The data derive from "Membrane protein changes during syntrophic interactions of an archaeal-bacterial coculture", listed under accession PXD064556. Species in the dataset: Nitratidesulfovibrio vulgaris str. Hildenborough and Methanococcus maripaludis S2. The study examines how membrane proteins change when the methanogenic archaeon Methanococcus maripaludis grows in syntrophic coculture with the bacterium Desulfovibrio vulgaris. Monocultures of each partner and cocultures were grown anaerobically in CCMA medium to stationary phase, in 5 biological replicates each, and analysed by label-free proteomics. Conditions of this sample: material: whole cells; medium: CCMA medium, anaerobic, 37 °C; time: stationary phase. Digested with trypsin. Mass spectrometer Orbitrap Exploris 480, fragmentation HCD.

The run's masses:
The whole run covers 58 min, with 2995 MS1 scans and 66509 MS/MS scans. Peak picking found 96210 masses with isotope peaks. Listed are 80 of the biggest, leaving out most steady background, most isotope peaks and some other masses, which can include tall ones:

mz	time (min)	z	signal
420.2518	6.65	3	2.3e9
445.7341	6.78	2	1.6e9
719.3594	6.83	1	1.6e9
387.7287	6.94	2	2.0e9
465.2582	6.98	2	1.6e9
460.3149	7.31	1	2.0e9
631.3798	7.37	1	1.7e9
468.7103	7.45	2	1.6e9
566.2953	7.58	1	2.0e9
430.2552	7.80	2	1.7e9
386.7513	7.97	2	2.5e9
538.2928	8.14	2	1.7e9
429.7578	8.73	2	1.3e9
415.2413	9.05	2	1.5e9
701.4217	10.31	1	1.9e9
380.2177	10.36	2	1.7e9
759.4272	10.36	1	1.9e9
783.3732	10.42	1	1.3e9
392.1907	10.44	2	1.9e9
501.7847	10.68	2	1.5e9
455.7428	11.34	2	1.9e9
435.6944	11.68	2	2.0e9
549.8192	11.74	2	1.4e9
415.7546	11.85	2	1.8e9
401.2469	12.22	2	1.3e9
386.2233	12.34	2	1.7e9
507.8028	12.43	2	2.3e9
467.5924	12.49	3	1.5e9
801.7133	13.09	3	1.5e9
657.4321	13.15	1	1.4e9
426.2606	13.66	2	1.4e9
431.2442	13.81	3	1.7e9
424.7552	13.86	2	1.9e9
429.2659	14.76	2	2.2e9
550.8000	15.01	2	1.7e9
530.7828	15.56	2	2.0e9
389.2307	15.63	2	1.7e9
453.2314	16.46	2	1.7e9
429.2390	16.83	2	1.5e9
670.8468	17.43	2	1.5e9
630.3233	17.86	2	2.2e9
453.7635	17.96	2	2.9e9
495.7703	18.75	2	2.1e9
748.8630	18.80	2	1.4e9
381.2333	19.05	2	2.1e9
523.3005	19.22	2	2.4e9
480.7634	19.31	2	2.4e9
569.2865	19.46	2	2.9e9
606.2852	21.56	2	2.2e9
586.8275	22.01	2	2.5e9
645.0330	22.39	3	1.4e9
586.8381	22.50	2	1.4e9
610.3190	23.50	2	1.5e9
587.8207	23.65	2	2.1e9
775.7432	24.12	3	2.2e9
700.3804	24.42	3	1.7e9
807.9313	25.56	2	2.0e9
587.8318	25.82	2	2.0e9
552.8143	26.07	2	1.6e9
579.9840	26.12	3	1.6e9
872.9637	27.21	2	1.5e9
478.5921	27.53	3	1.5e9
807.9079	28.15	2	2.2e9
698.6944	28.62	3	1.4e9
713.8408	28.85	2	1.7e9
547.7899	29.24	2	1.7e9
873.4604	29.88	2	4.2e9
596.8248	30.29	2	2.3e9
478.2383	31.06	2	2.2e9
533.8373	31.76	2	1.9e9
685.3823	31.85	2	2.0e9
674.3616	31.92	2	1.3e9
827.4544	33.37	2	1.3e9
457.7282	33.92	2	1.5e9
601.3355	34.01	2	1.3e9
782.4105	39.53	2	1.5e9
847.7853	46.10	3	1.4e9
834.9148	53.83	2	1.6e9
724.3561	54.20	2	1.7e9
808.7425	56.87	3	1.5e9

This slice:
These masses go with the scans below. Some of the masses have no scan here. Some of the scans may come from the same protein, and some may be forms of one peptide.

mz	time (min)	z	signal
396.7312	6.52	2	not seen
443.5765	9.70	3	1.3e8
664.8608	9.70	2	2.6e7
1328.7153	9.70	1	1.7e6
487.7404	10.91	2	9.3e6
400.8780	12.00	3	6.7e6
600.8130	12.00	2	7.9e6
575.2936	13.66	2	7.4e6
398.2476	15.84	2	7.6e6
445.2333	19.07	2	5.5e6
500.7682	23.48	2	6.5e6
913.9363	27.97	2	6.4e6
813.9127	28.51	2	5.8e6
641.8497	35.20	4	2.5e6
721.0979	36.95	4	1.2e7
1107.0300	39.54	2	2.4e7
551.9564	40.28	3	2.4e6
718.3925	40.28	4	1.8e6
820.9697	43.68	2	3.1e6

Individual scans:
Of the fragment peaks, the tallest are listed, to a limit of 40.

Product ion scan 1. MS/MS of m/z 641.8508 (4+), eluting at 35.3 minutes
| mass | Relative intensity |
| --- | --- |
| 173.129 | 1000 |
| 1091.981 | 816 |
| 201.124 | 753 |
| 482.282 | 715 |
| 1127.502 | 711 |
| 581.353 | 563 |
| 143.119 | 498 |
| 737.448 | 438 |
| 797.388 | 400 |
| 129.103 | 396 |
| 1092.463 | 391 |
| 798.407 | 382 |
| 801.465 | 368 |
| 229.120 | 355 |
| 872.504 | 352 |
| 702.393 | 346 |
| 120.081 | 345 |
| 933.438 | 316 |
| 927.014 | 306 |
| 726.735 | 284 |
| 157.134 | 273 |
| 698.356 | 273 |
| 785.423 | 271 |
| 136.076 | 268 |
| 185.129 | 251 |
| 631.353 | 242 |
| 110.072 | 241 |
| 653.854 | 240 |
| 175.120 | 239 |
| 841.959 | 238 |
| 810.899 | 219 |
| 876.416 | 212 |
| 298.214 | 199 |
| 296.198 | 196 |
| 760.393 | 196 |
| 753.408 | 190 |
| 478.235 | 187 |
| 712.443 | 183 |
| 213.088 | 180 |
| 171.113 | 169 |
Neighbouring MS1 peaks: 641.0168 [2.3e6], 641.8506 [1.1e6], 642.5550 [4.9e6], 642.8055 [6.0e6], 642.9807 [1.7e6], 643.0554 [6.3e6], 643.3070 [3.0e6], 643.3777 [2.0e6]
Suggested sequence: LDASPDLGLLLDGHGNVLHANGPLR, probable, 90%
Fragment matches: 110.072 [Imm-H]; 175.120 [y1]; 201.124 [a2]; 229.120 [b2]; 726.735 [y21+++]; 785.423 [y15++]; 841.959 [y16++]; 927.014 [y18++]

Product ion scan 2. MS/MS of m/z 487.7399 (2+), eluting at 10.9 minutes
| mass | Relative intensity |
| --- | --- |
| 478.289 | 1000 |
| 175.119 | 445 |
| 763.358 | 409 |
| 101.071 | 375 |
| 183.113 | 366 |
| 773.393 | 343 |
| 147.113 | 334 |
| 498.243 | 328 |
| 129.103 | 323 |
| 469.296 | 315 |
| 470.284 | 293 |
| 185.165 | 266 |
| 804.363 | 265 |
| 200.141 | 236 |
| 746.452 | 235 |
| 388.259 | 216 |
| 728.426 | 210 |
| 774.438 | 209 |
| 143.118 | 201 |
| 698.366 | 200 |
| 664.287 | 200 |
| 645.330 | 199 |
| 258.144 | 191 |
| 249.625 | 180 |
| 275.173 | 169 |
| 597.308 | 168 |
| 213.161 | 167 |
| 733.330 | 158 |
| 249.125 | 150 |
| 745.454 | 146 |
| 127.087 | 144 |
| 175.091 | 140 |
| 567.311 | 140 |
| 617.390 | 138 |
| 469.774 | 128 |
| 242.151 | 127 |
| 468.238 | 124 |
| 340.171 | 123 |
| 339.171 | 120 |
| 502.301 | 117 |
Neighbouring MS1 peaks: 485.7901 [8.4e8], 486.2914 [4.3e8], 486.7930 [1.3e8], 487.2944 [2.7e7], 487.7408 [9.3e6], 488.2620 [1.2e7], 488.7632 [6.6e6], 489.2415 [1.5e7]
Suggested sequence: GLAEEYHR, possible, 45%; EFTVHEGR, unlikely, 20%; another sequence or form, unlikely, 35%
The fragments do not clearly separate these candidates.
Fragment matches, assuming the first: 143.118 [a2]; 175.119 [y1]; 242.151 [b3]; 733.330 [y5]; 804.363 [y6]

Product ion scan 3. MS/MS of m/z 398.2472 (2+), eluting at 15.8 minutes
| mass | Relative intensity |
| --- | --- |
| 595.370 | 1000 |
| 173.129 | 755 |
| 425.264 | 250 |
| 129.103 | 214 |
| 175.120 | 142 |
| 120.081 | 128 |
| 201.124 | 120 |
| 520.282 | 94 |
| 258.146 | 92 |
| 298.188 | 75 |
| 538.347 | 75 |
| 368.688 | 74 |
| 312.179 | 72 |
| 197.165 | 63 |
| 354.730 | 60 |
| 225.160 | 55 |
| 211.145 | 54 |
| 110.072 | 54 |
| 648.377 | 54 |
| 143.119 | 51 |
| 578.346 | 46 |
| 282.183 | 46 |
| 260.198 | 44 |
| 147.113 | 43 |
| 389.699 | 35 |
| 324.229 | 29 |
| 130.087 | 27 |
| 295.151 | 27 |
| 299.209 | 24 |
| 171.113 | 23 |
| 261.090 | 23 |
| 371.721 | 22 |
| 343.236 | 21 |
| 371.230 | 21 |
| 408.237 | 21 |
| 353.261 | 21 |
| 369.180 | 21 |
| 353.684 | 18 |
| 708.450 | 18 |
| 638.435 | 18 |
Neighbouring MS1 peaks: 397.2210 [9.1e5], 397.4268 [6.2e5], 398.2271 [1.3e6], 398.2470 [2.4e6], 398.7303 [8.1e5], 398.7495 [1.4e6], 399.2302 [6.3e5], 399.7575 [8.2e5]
Suggested sequence: SLGILHR, confident, 99%
Fragment matches: 110.072 [Imm-H]; 143.119 [int(LG-CO)]; 171.113 [int(LG)]; 173.129 [a2]; 175.120 [y1]; 201.124 [b2]; 258.146 [b3]; 295.151 [y2-NH3]; 298.188 [y5++]; 312.179 [y2]; 343.236 [a4]; 354.730 [y6++]; 371.230 [b4]; 408.237 [y3-NH3]; 425.264 [y3]; 538.347 [y4]; 578.346 [y5-NH3]; 595.370 [y5]; 708.450 [y6]

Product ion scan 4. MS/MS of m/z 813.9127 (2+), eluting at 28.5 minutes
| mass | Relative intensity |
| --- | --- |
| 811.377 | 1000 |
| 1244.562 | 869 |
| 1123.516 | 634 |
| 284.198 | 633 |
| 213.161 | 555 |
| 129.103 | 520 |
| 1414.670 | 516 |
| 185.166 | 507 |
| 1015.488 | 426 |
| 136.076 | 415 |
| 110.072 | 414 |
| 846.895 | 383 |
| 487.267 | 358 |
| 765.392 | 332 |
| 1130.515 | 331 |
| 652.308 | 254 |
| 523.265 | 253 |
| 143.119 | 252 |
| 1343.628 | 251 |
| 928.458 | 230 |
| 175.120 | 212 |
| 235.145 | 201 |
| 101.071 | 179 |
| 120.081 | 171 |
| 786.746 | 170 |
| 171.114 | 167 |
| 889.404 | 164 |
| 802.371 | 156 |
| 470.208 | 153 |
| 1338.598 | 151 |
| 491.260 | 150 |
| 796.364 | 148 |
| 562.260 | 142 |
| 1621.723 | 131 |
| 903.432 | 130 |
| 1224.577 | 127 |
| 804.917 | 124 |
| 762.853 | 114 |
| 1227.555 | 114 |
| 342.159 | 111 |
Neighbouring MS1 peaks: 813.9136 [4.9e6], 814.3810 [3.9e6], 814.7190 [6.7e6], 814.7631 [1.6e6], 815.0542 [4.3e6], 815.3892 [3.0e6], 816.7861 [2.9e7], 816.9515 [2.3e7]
Suggested sequence: IVAVNDSYLEAYNR, confident, 99%
Fragment matches: 136.076 [Imm-Y]; 143.119 [int(VA-CO)]; 171.114 [int(VA)]; 175.120 [y1]; 185.166 [a2]; 213.161 [b2]; 284.198 [b3]; 523.265 [y4]; 652.308 [y5]; 765.392 [y6]; 928.458 [y7]; 1015.488 [y8]; 1130.515 [y9]; 1244.562 [y10]; 1343.628 [y11]; 1414.670 [y12]

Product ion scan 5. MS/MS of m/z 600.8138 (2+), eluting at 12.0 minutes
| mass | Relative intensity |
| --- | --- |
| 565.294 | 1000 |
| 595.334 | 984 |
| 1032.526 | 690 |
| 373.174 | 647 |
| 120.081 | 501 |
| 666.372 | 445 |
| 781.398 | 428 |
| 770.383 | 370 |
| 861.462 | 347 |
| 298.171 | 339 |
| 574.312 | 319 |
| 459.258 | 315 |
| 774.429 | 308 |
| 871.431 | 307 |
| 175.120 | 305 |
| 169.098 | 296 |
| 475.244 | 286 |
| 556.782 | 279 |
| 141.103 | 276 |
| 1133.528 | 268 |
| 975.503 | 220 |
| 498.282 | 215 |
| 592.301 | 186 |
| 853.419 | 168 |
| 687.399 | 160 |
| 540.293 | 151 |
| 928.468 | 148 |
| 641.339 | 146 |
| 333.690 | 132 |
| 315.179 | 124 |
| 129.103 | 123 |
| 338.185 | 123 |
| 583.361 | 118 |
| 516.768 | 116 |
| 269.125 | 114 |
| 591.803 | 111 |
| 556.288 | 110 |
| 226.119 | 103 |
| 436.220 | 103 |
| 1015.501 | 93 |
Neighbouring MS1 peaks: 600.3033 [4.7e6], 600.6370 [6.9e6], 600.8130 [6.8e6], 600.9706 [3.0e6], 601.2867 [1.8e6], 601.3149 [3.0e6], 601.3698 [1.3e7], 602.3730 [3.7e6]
Suggested sequence: APGNSSIVHYR, confident, 99%
Fragment matches: 141.103 [a2]; 169.098 [b2]; 175.120 [y1]; 226.119 [b3]; 269.125 [int(PGN)]; 338.185 [y2]; 475.244 [y3]; 516.768 [y9++]; 556.288 [y10-H2O++]; 556.782 [y10-NH3++]; 565.294 [y10++]; 574.312 [y4]; 591.803 [p-H2O++]; 592.301 [p-NH3++]; 687.399 [y5]; 774.429 [y6]; 861.462 [y7]; 975.503 [y8]; 1015.501 [y9-NH3]; 1032.526 [y9]
Probably co-isolated: ASRPQTETFDAPSHVR, 3+, precursor 600.30. Ions: 315.179 [b3]; 498.282 [y4]; 540.293 [b5]; 595.334 [y5]; 641.339 [b6]; 666.372 [y6]; 770.383 [b7]; 781.398 [y7]; 871.431 [b8]; 928.468 [y8]; 1133.528 [b10]

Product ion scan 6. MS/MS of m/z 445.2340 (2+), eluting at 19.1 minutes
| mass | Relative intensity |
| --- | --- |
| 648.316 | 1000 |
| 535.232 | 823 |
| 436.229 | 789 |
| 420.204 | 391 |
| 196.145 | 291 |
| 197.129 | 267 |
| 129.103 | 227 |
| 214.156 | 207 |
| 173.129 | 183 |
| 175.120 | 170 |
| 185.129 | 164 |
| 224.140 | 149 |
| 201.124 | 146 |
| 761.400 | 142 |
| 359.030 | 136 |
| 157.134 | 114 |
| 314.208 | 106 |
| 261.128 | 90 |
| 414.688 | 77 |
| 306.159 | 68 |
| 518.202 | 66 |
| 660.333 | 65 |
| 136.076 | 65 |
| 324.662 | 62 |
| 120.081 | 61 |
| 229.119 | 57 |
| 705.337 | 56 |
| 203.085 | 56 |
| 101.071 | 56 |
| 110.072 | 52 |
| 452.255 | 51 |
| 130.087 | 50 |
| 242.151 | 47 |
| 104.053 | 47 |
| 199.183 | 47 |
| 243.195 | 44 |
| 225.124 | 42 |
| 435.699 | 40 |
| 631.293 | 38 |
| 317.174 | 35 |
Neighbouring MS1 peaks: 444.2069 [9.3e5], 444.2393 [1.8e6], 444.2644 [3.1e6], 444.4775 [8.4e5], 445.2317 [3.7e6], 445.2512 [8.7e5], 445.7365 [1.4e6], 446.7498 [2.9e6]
Suggested sequence: QLLDNMR, confident, 99%
Fragment matches: 101.071 [a1]; 104.053 [Imm-M]; 175.120 [y1]; 201.124 [int(LD-CO)]; 214.156 [a2]; 224.140 [b2-H2O]; 225.124 [b2-NH3]; 229.119 [int(LD)]; 242.151 [b2]; 306.159 [y2]; 324.662 [y5++]; 420.204 [y3]; 436.229 [p-H2O++]; 452.255 [b4-H2O]; 518.202 [y4-NH3]; 535.232 [y4]; 631.293 [y5-NH3]; 648.316 [y5]; 761.400 [y6]

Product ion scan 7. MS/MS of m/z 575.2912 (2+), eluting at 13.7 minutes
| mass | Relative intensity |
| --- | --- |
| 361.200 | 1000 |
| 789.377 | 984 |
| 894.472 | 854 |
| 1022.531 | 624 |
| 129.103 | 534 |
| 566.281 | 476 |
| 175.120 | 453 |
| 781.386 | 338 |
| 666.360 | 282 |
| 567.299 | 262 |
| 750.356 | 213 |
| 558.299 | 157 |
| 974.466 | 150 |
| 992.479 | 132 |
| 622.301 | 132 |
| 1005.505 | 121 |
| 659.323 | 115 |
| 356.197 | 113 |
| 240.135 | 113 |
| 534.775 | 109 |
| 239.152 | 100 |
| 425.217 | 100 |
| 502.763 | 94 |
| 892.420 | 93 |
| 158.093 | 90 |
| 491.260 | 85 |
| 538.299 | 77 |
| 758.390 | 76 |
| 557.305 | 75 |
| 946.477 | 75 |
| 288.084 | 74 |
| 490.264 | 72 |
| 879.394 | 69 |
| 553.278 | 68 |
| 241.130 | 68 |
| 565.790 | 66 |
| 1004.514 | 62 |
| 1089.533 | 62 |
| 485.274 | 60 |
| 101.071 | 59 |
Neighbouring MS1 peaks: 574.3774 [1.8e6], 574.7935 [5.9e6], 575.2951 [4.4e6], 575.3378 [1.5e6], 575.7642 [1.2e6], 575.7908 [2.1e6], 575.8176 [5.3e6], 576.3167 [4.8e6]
Suggested sequence: RLEMEVSER selected as M+1, likely, 80%; another sequence or form, unlikely, 20%
Fragment matches: 158.093 [y1-NH3]; 175.120 [y1]; 490.264 [y4]; 565.790 [p-H2O++]; 566.281 [p-NH3++]; 659.323 [b5]; 750.356 [y6]; 758.390 [b6]; 879.394 [y7]; 946.477 [a8]; 974.466 [b8]; 992.479 [y8]
Probably co-isolated: KQLDQIYSR, 2+, precursor 575.82. Ions: 425.217 [y3]; 485.274 [b4]; 538.299 [y4]; 666.360 [y5]; 781.386 [y6]; 894.472 [y7]; 1022.531 [y8]

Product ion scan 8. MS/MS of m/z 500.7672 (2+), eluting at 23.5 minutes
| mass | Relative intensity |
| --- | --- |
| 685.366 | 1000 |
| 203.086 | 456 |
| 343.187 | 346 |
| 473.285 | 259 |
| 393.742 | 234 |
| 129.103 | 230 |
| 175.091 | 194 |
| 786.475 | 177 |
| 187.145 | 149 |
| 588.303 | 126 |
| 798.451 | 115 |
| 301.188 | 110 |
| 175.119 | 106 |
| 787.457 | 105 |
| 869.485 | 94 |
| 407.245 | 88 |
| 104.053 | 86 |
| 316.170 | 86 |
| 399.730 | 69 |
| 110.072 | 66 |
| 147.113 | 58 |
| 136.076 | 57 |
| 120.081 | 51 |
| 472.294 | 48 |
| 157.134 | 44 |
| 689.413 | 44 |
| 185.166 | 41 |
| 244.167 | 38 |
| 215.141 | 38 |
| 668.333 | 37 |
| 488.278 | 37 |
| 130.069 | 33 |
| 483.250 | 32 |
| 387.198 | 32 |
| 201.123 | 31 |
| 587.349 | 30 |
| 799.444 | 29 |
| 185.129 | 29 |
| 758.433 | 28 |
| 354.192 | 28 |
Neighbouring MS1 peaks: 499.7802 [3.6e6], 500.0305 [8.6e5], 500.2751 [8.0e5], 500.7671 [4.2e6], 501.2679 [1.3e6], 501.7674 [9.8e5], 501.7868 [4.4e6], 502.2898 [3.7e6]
Suggested sequence: MALPDGAGIR, confident, 99%
Fragment matches: 104.053 [Imm-M]; 157.134 [int(AL-CO)]; 175.091 [a2]; 175.119 [y1]; 185.129 [int(AL)]; 203.086 [b2]; 316.170 [b3]; 343.187 [y7++]; 399.730 [y8++]; 473.285 [y5]; 668.333 [y7-NH3]; 685.366 [y7]; 798.451 [y8]; 869.485 [y9]

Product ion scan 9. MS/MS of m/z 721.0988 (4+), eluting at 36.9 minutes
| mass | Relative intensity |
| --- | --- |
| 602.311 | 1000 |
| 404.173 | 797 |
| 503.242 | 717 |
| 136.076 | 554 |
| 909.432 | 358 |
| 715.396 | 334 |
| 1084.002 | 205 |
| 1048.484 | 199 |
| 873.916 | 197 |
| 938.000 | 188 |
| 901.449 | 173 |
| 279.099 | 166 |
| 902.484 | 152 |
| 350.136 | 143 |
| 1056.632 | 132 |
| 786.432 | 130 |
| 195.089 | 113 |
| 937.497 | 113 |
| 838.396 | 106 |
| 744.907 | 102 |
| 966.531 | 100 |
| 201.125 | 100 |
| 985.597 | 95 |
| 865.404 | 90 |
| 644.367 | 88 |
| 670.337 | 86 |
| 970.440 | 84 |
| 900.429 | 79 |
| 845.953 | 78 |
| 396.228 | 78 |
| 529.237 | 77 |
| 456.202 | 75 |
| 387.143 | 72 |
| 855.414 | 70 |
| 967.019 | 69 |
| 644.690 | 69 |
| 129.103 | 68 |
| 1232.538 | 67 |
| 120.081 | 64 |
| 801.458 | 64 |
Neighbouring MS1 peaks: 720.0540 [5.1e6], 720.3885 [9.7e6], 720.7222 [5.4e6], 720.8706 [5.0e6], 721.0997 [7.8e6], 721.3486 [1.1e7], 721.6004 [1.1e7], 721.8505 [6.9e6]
Suggested sequence: no peptide assigned

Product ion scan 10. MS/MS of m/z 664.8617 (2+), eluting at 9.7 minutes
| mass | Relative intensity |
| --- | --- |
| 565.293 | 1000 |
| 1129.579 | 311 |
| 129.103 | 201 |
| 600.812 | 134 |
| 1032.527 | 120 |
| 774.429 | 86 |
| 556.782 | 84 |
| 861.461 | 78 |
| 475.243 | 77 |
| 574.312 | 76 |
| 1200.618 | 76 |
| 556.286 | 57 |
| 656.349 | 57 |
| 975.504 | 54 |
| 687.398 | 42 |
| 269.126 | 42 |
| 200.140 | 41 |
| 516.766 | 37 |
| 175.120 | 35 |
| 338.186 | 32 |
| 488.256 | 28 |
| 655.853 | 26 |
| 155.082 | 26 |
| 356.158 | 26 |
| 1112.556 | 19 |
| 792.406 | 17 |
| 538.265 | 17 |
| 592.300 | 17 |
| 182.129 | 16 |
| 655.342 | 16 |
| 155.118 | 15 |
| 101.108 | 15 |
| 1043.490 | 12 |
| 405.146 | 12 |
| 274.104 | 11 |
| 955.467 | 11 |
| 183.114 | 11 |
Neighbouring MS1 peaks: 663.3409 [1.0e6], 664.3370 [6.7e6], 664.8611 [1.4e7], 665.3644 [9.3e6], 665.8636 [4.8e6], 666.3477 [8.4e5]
Relative to scan 5, the neutral mass is about 128.10 Da heavier. The peaks in common include scan 5's y4, y5, y6, y7, y8, y9, y9++ and y10++.
Suggested sequence: KAPGNSSIVHYR, confident, 99%
Fragment matches: 101.108 [a1]; 155.082 [int(PG)]; 175.120 [y1]; 182.129 [b2-H2O]; 183.114 [b2-NH3]; 200.140 [b2]; 269.126 [int(PGN)]; 338.186 [y2]; 356.158 [int(PGNS)]; 475.243 [y3]; 488.256 [y8++]; 516.766 [y9++]; 538.265 [b6-NH3]; 556.286 [y10-H2O++]; 556.782 [y10-NH3++]; 565.293 [y10++]; 574.312 [y4]; 592.300 [y11-NH3++]; 600.812 [y11++]; 655.853 [p-H2O++]; 656.349 [p-NH3++]; 687.398 [y5]; 774.429 [y6]; 861.461 [y7]; 975.504 [y8]; 1032.527 [y9]; 1112.556 [y10-NH3]; 1129.579 [y10]; 1200.618 [y11]

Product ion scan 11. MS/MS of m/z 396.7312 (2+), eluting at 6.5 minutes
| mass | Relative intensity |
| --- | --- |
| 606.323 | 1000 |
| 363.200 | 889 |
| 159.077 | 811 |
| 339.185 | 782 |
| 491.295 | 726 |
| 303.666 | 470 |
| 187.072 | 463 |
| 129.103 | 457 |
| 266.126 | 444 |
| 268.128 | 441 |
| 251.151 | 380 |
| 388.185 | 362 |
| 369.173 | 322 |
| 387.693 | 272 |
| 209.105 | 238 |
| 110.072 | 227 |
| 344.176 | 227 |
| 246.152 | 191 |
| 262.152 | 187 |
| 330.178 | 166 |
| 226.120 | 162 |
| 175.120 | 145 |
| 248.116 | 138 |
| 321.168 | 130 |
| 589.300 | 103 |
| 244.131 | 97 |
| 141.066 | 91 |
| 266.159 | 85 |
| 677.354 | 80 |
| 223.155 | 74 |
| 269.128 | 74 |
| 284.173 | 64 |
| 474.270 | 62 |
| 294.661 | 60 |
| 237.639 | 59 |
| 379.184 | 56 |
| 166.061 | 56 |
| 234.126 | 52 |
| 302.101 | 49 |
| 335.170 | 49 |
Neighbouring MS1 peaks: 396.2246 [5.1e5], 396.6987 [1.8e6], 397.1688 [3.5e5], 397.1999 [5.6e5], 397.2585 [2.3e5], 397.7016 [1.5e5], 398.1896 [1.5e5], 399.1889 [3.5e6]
Suggested sequence: no peptide assigned

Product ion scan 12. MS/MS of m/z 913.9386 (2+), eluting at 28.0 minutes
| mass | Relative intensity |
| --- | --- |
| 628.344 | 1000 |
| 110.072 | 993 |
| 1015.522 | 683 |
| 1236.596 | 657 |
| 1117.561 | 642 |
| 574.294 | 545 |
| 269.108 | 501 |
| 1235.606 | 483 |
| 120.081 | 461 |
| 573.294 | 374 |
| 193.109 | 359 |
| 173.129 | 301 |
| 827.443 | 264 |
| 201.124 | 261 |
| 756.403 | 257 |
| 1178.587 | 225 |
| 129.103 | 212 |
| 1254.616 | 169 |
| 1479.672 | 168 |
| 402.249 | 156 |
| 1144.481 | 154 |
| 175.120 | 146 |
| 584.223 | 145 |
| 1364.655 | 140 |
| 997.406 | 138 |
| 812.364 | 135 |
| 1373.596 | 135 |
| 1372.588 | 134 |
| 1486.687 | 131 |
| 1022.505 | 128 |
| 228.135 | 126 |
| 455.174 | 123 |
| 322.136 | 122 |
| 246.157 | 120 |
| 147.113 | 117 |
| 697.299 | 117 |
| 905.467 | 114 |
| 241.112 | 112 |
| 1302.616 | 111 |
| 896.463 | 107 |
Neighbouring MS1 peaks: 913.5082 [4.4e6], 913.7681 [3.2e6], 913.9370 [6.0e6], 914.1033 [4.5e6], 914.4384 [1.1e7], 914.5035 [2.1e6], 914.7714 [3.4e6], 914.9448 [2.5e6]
Suggested sequence: SLFDEGYTSAQPEGVAR, confident, 99%
Fragment matches: 120.081 [Imm-F]; 173.129 [a2]; 175.120 [y1]; 201.124 [b2]; 228.135 [int(GVA)]; 246.157 [y2]; 402.249 [y4]; 628.344 [y6]; 756.403 [y7]; 827.443 [y8]; 896.463 [y9-H2O]; 1015.522 [y10]; 1178.587 [y11]; 1235.606 [y12]; 1364.655 [y13]; 1479.672 [y14]
Probably co-isolated: HMADEINEGFVEIHPEDAEKMGIK, 3+, precursor 913.77. Ions: 147.113 [y1]; 269.108 [b2]; 455.174 [b4]; 697.299 [b6]; 997.406 [b9]; 1117.561 [y10]; 1144.481 [b10]; 1254.616 [y11]; 1372.588 [b12]

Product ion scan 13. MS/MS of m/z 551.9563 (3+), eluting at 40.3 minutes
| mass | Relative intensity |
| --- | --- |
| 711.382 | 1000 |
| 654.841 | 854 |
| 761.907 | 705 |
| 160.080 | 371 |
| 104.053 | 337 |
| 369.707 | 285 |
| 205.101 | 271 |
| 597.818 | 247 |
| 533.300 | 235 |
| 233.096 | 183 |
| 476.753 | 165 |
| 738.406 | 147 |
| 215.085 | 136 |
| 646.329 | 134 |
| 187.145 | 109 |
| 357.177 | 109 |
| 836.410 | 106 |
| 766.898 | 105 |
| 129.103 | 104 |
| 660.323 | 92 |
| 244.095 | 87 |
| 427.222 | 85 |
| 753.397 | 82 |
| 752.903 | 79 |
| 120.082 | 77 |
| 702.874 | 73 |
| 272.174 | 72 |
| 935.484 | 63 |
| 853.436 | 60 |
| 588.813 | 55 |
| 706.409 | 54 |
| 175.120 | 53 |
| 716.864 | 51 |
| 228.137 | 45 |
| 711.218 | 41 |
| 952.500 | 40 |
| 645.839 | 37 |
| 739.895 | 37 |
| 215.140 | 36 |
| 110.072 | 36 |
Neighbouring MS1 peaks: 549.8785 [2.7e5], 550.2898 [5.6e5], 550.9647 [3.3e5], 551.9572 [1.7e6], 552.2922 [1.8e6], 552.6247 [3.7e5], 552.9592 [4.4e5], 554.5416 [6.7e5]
Suggested sequence: MTLNELVDFYRPR, confident, 99%
Fragment matches: 104.053 [Imm-M]; 120.082 [Imm-F]; 175.120 [y1]; 187.145 [int(TL-CO)]; 205.101 [a2]; 215.085 [b2-H2O]; 215.140 [int(TL)]; 228.137 [int(LN)]; 233.096 [b2]; 244.095 [int(NE)]; 272.174 [y2]; 357.177 [int(LNE)]; 369.707 [y5++]; 427.222 [y6++]; 476.753 [y7++]; 533.300 [y8++]; 588.813 [y9-H2O++]; 597.818 [y9++]; 645.839 [y10-H2O++]; 646.329 [y10-NH3++]; 654.841 [y10++]; 702.874 [y11-NH3++]; 711.382 [y11++]; 738.406 [y5]; 752.903 [y12-H2O++]; 753.397 [y12-NH3++]; 761.907 [y12++]; 836.410 [y6-NH3]; 853.436 [y6]; 935.484 [y7-NH3]; 952.500 [y7]

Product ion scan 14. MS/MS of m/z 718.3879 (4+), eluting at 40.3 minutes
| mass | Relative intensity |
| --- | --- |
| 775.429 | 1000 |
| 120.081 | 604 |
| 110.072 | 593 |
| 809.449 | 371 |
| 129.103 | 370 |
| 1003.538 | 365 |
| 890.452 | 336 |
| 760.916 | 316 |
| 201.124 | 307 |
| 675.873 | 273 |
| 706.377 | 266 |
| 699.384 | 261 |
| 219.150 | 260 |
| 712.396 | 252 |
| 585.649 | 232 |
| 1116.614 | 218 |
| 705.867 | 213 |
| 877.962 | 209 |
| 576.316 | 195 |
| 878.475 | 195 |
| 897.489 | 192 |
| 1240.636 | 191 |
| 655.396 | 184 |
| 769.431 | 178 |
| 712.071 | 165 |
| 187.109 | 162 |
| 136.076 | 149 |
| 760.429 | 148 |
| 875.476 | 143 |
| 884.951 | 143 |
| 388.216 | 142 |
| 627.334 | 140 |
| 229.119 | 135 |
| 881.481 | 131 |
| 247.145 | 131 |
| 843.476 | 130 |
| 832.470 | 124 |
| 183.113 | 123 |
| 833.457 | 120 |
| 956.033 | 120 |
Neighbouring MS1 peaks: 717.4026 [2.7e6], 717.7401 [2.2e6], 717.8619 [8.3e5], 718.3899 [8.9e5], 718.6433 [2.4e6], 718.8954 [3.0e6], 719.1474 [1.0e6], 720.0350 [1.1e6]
Suggested sequence: VFEEKQELLHPAVPHLLDPAVWFR, probable, 90%
Fragment matches: 110.072 [Imm-H]; 120.081 [Imm-F]; 201.124 [int(LD-CO)]; 219.150 [a2]; 229.119 [int(LD)]; 247.145 [b2]; 388.216 [y6++]; 576.316 [int(PHLLD)]; 585.649 [b15+++]; 627.334 [b10++]; 675.873 [y11++]; 699.384 [b18+++]; 760.916 [b13++]; 775.429 [y6]; 809.449 [b14++]; 832.470 [y21+++]; 875.476 [y22+++]; 877.962 [b15++]; 890.452 [y7]; 1003.538 [y8]; 1116.614 [b9]

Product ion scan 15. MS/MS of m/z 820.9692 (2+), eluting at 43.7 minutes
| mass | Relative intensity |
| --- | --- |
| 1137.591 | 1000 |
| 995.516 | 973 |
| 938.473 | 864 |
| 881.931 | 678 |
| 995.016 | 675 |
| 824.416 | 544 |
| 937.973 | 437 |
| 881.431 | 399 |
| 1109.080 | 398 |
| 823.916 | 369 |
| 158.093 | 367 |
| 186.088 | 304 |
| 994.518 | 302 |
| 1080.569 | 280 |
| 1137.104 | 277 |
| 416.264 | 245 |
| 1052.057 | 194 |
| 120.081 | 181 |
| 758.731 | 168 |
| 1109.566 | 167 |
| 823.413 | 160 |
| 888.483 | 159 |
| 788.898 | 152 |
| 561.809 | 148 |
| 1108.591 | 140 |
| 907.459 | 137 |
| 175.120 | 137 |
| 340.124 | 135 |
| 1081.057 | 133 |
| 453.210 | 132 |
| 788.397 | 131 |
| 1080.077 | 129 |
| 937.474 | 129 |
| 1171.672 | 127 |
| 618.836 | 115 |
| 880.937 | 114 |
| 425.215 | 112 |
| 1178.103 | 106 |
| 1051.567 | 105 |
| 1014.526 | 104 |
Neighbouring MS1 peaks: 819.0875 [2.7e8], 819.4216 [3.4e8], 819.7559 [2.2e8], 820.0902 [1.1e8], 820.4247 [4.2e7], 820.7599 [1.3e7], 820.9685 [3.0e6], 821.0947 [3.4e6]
Suggested sequence: QEVIGLLGIAQDISGK, possible, 60%; another sequence or form, possible, 40%
Fragment matches: 888.483 [y9]; 1171.672 [y12]

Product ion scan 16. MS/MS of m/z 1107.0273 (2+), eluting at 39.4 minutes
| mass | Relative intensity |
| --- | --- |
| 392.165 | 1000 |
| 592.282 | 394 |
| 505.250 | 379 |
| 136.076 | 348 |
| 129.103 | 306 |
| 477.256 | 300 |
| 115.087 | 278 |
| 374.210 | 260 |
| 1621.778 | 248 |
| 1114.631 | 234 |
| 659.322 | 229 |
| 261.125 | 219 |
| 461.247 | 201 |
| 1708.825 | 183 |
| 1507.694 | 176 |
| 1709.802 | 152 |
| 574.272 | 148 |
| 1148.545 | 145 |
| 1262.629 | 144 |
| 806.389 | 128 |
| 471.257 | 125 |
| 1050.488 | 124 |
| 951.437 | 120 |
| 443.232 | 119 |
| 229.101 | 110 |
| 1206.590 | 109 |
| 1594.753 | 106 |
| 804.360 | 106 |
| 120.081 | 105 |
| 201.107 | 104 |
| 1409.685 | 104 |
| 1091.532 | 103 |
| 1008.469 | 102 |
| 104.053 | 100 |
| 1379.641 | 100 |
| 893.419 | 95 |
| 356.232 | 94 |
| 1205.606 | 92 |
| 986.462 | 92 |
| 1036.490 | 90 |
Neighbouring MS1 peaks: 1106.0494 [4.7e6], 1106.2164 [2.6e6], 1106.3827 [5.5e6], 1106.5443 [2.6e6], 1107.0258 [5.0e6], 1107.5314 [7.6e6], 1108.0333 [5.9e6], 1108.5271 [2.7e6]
Suggested sequence: unassigned

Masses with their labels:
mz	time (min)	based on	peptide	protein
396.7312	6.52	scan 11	no label	-
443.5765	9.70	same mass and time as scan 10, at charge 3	KAPGNSSIVHYR	rpl34e
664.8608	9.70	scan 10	KAPGNSSIVHYR	rpl34e
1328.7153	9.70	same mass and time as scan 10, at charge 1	KAPGNSSIVHYR	rpl34e
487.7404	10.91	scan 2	GLAEEYHR (only a guess)	PBS lyase HEAT domain protein repeat-containing protein (Q72FB6), if the peptide is right
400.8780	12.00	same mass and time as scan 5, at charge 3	APGNSSIVHYR	rpl34e
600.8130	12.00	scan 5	APGNSSIVHYR	rpl34e
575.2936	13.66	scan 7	RLEMEVSER selected as M+1 (uncertain)	-
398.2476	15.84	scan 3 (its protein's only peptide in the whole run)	SLGILHR	ABC transporter, ATP-binding protein (Q72D80) (rests on one peptide)
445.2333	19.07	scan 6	QLLDNMR	Sensory box protein (Q72BT7)
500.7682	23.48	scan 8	MALPDGAGIR	Sensory box protein (Q72BT7)
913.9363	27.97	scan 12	SLFDEGYTSAQPEGVAR	Sensory box protein (Q72BT7)
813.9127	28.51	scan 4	IVAVNDSYLEAYNR	Sensory box protein (Q72BT7)
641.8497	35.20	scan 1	LDASPDLGLLLDGHGNVLHANGPLR	Sensory box protein (Q72BT7)
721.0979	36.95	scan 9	no label	-
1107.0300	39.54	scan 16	no label	-
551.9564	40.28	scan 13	MTLNELVDFYRPR	Sensory box protein (Q72BT7)
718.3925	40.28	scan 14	VFEEKQELLHPAVPHLLDPAVWFR	Sensory box protein (Q72BT7)
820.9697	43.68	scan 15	QEVIGLLGIAQDISGK (uncertain)	Sensory box protein (Q72BT7), if the peptide is right

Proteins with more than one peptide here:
- Scans 1, 4, 6, 8, 12, 13 and 14: 7 peptides of Sensory box protein (DVU_1547, Q72BT7, Nitratidesulfovibrio vulgaris). These scans cover residues 1-62, 79-88, 249-262 and 291-314 of its 541 residues. Scan 15 may belong here too.
- Scans 5 and 10: 2 peptides of Large ribosomal subunit protein eL34 (rpl34e, Q6LZK0, Methanococcus maripaludis). These scans cover residues 17-28 of its 89 residues.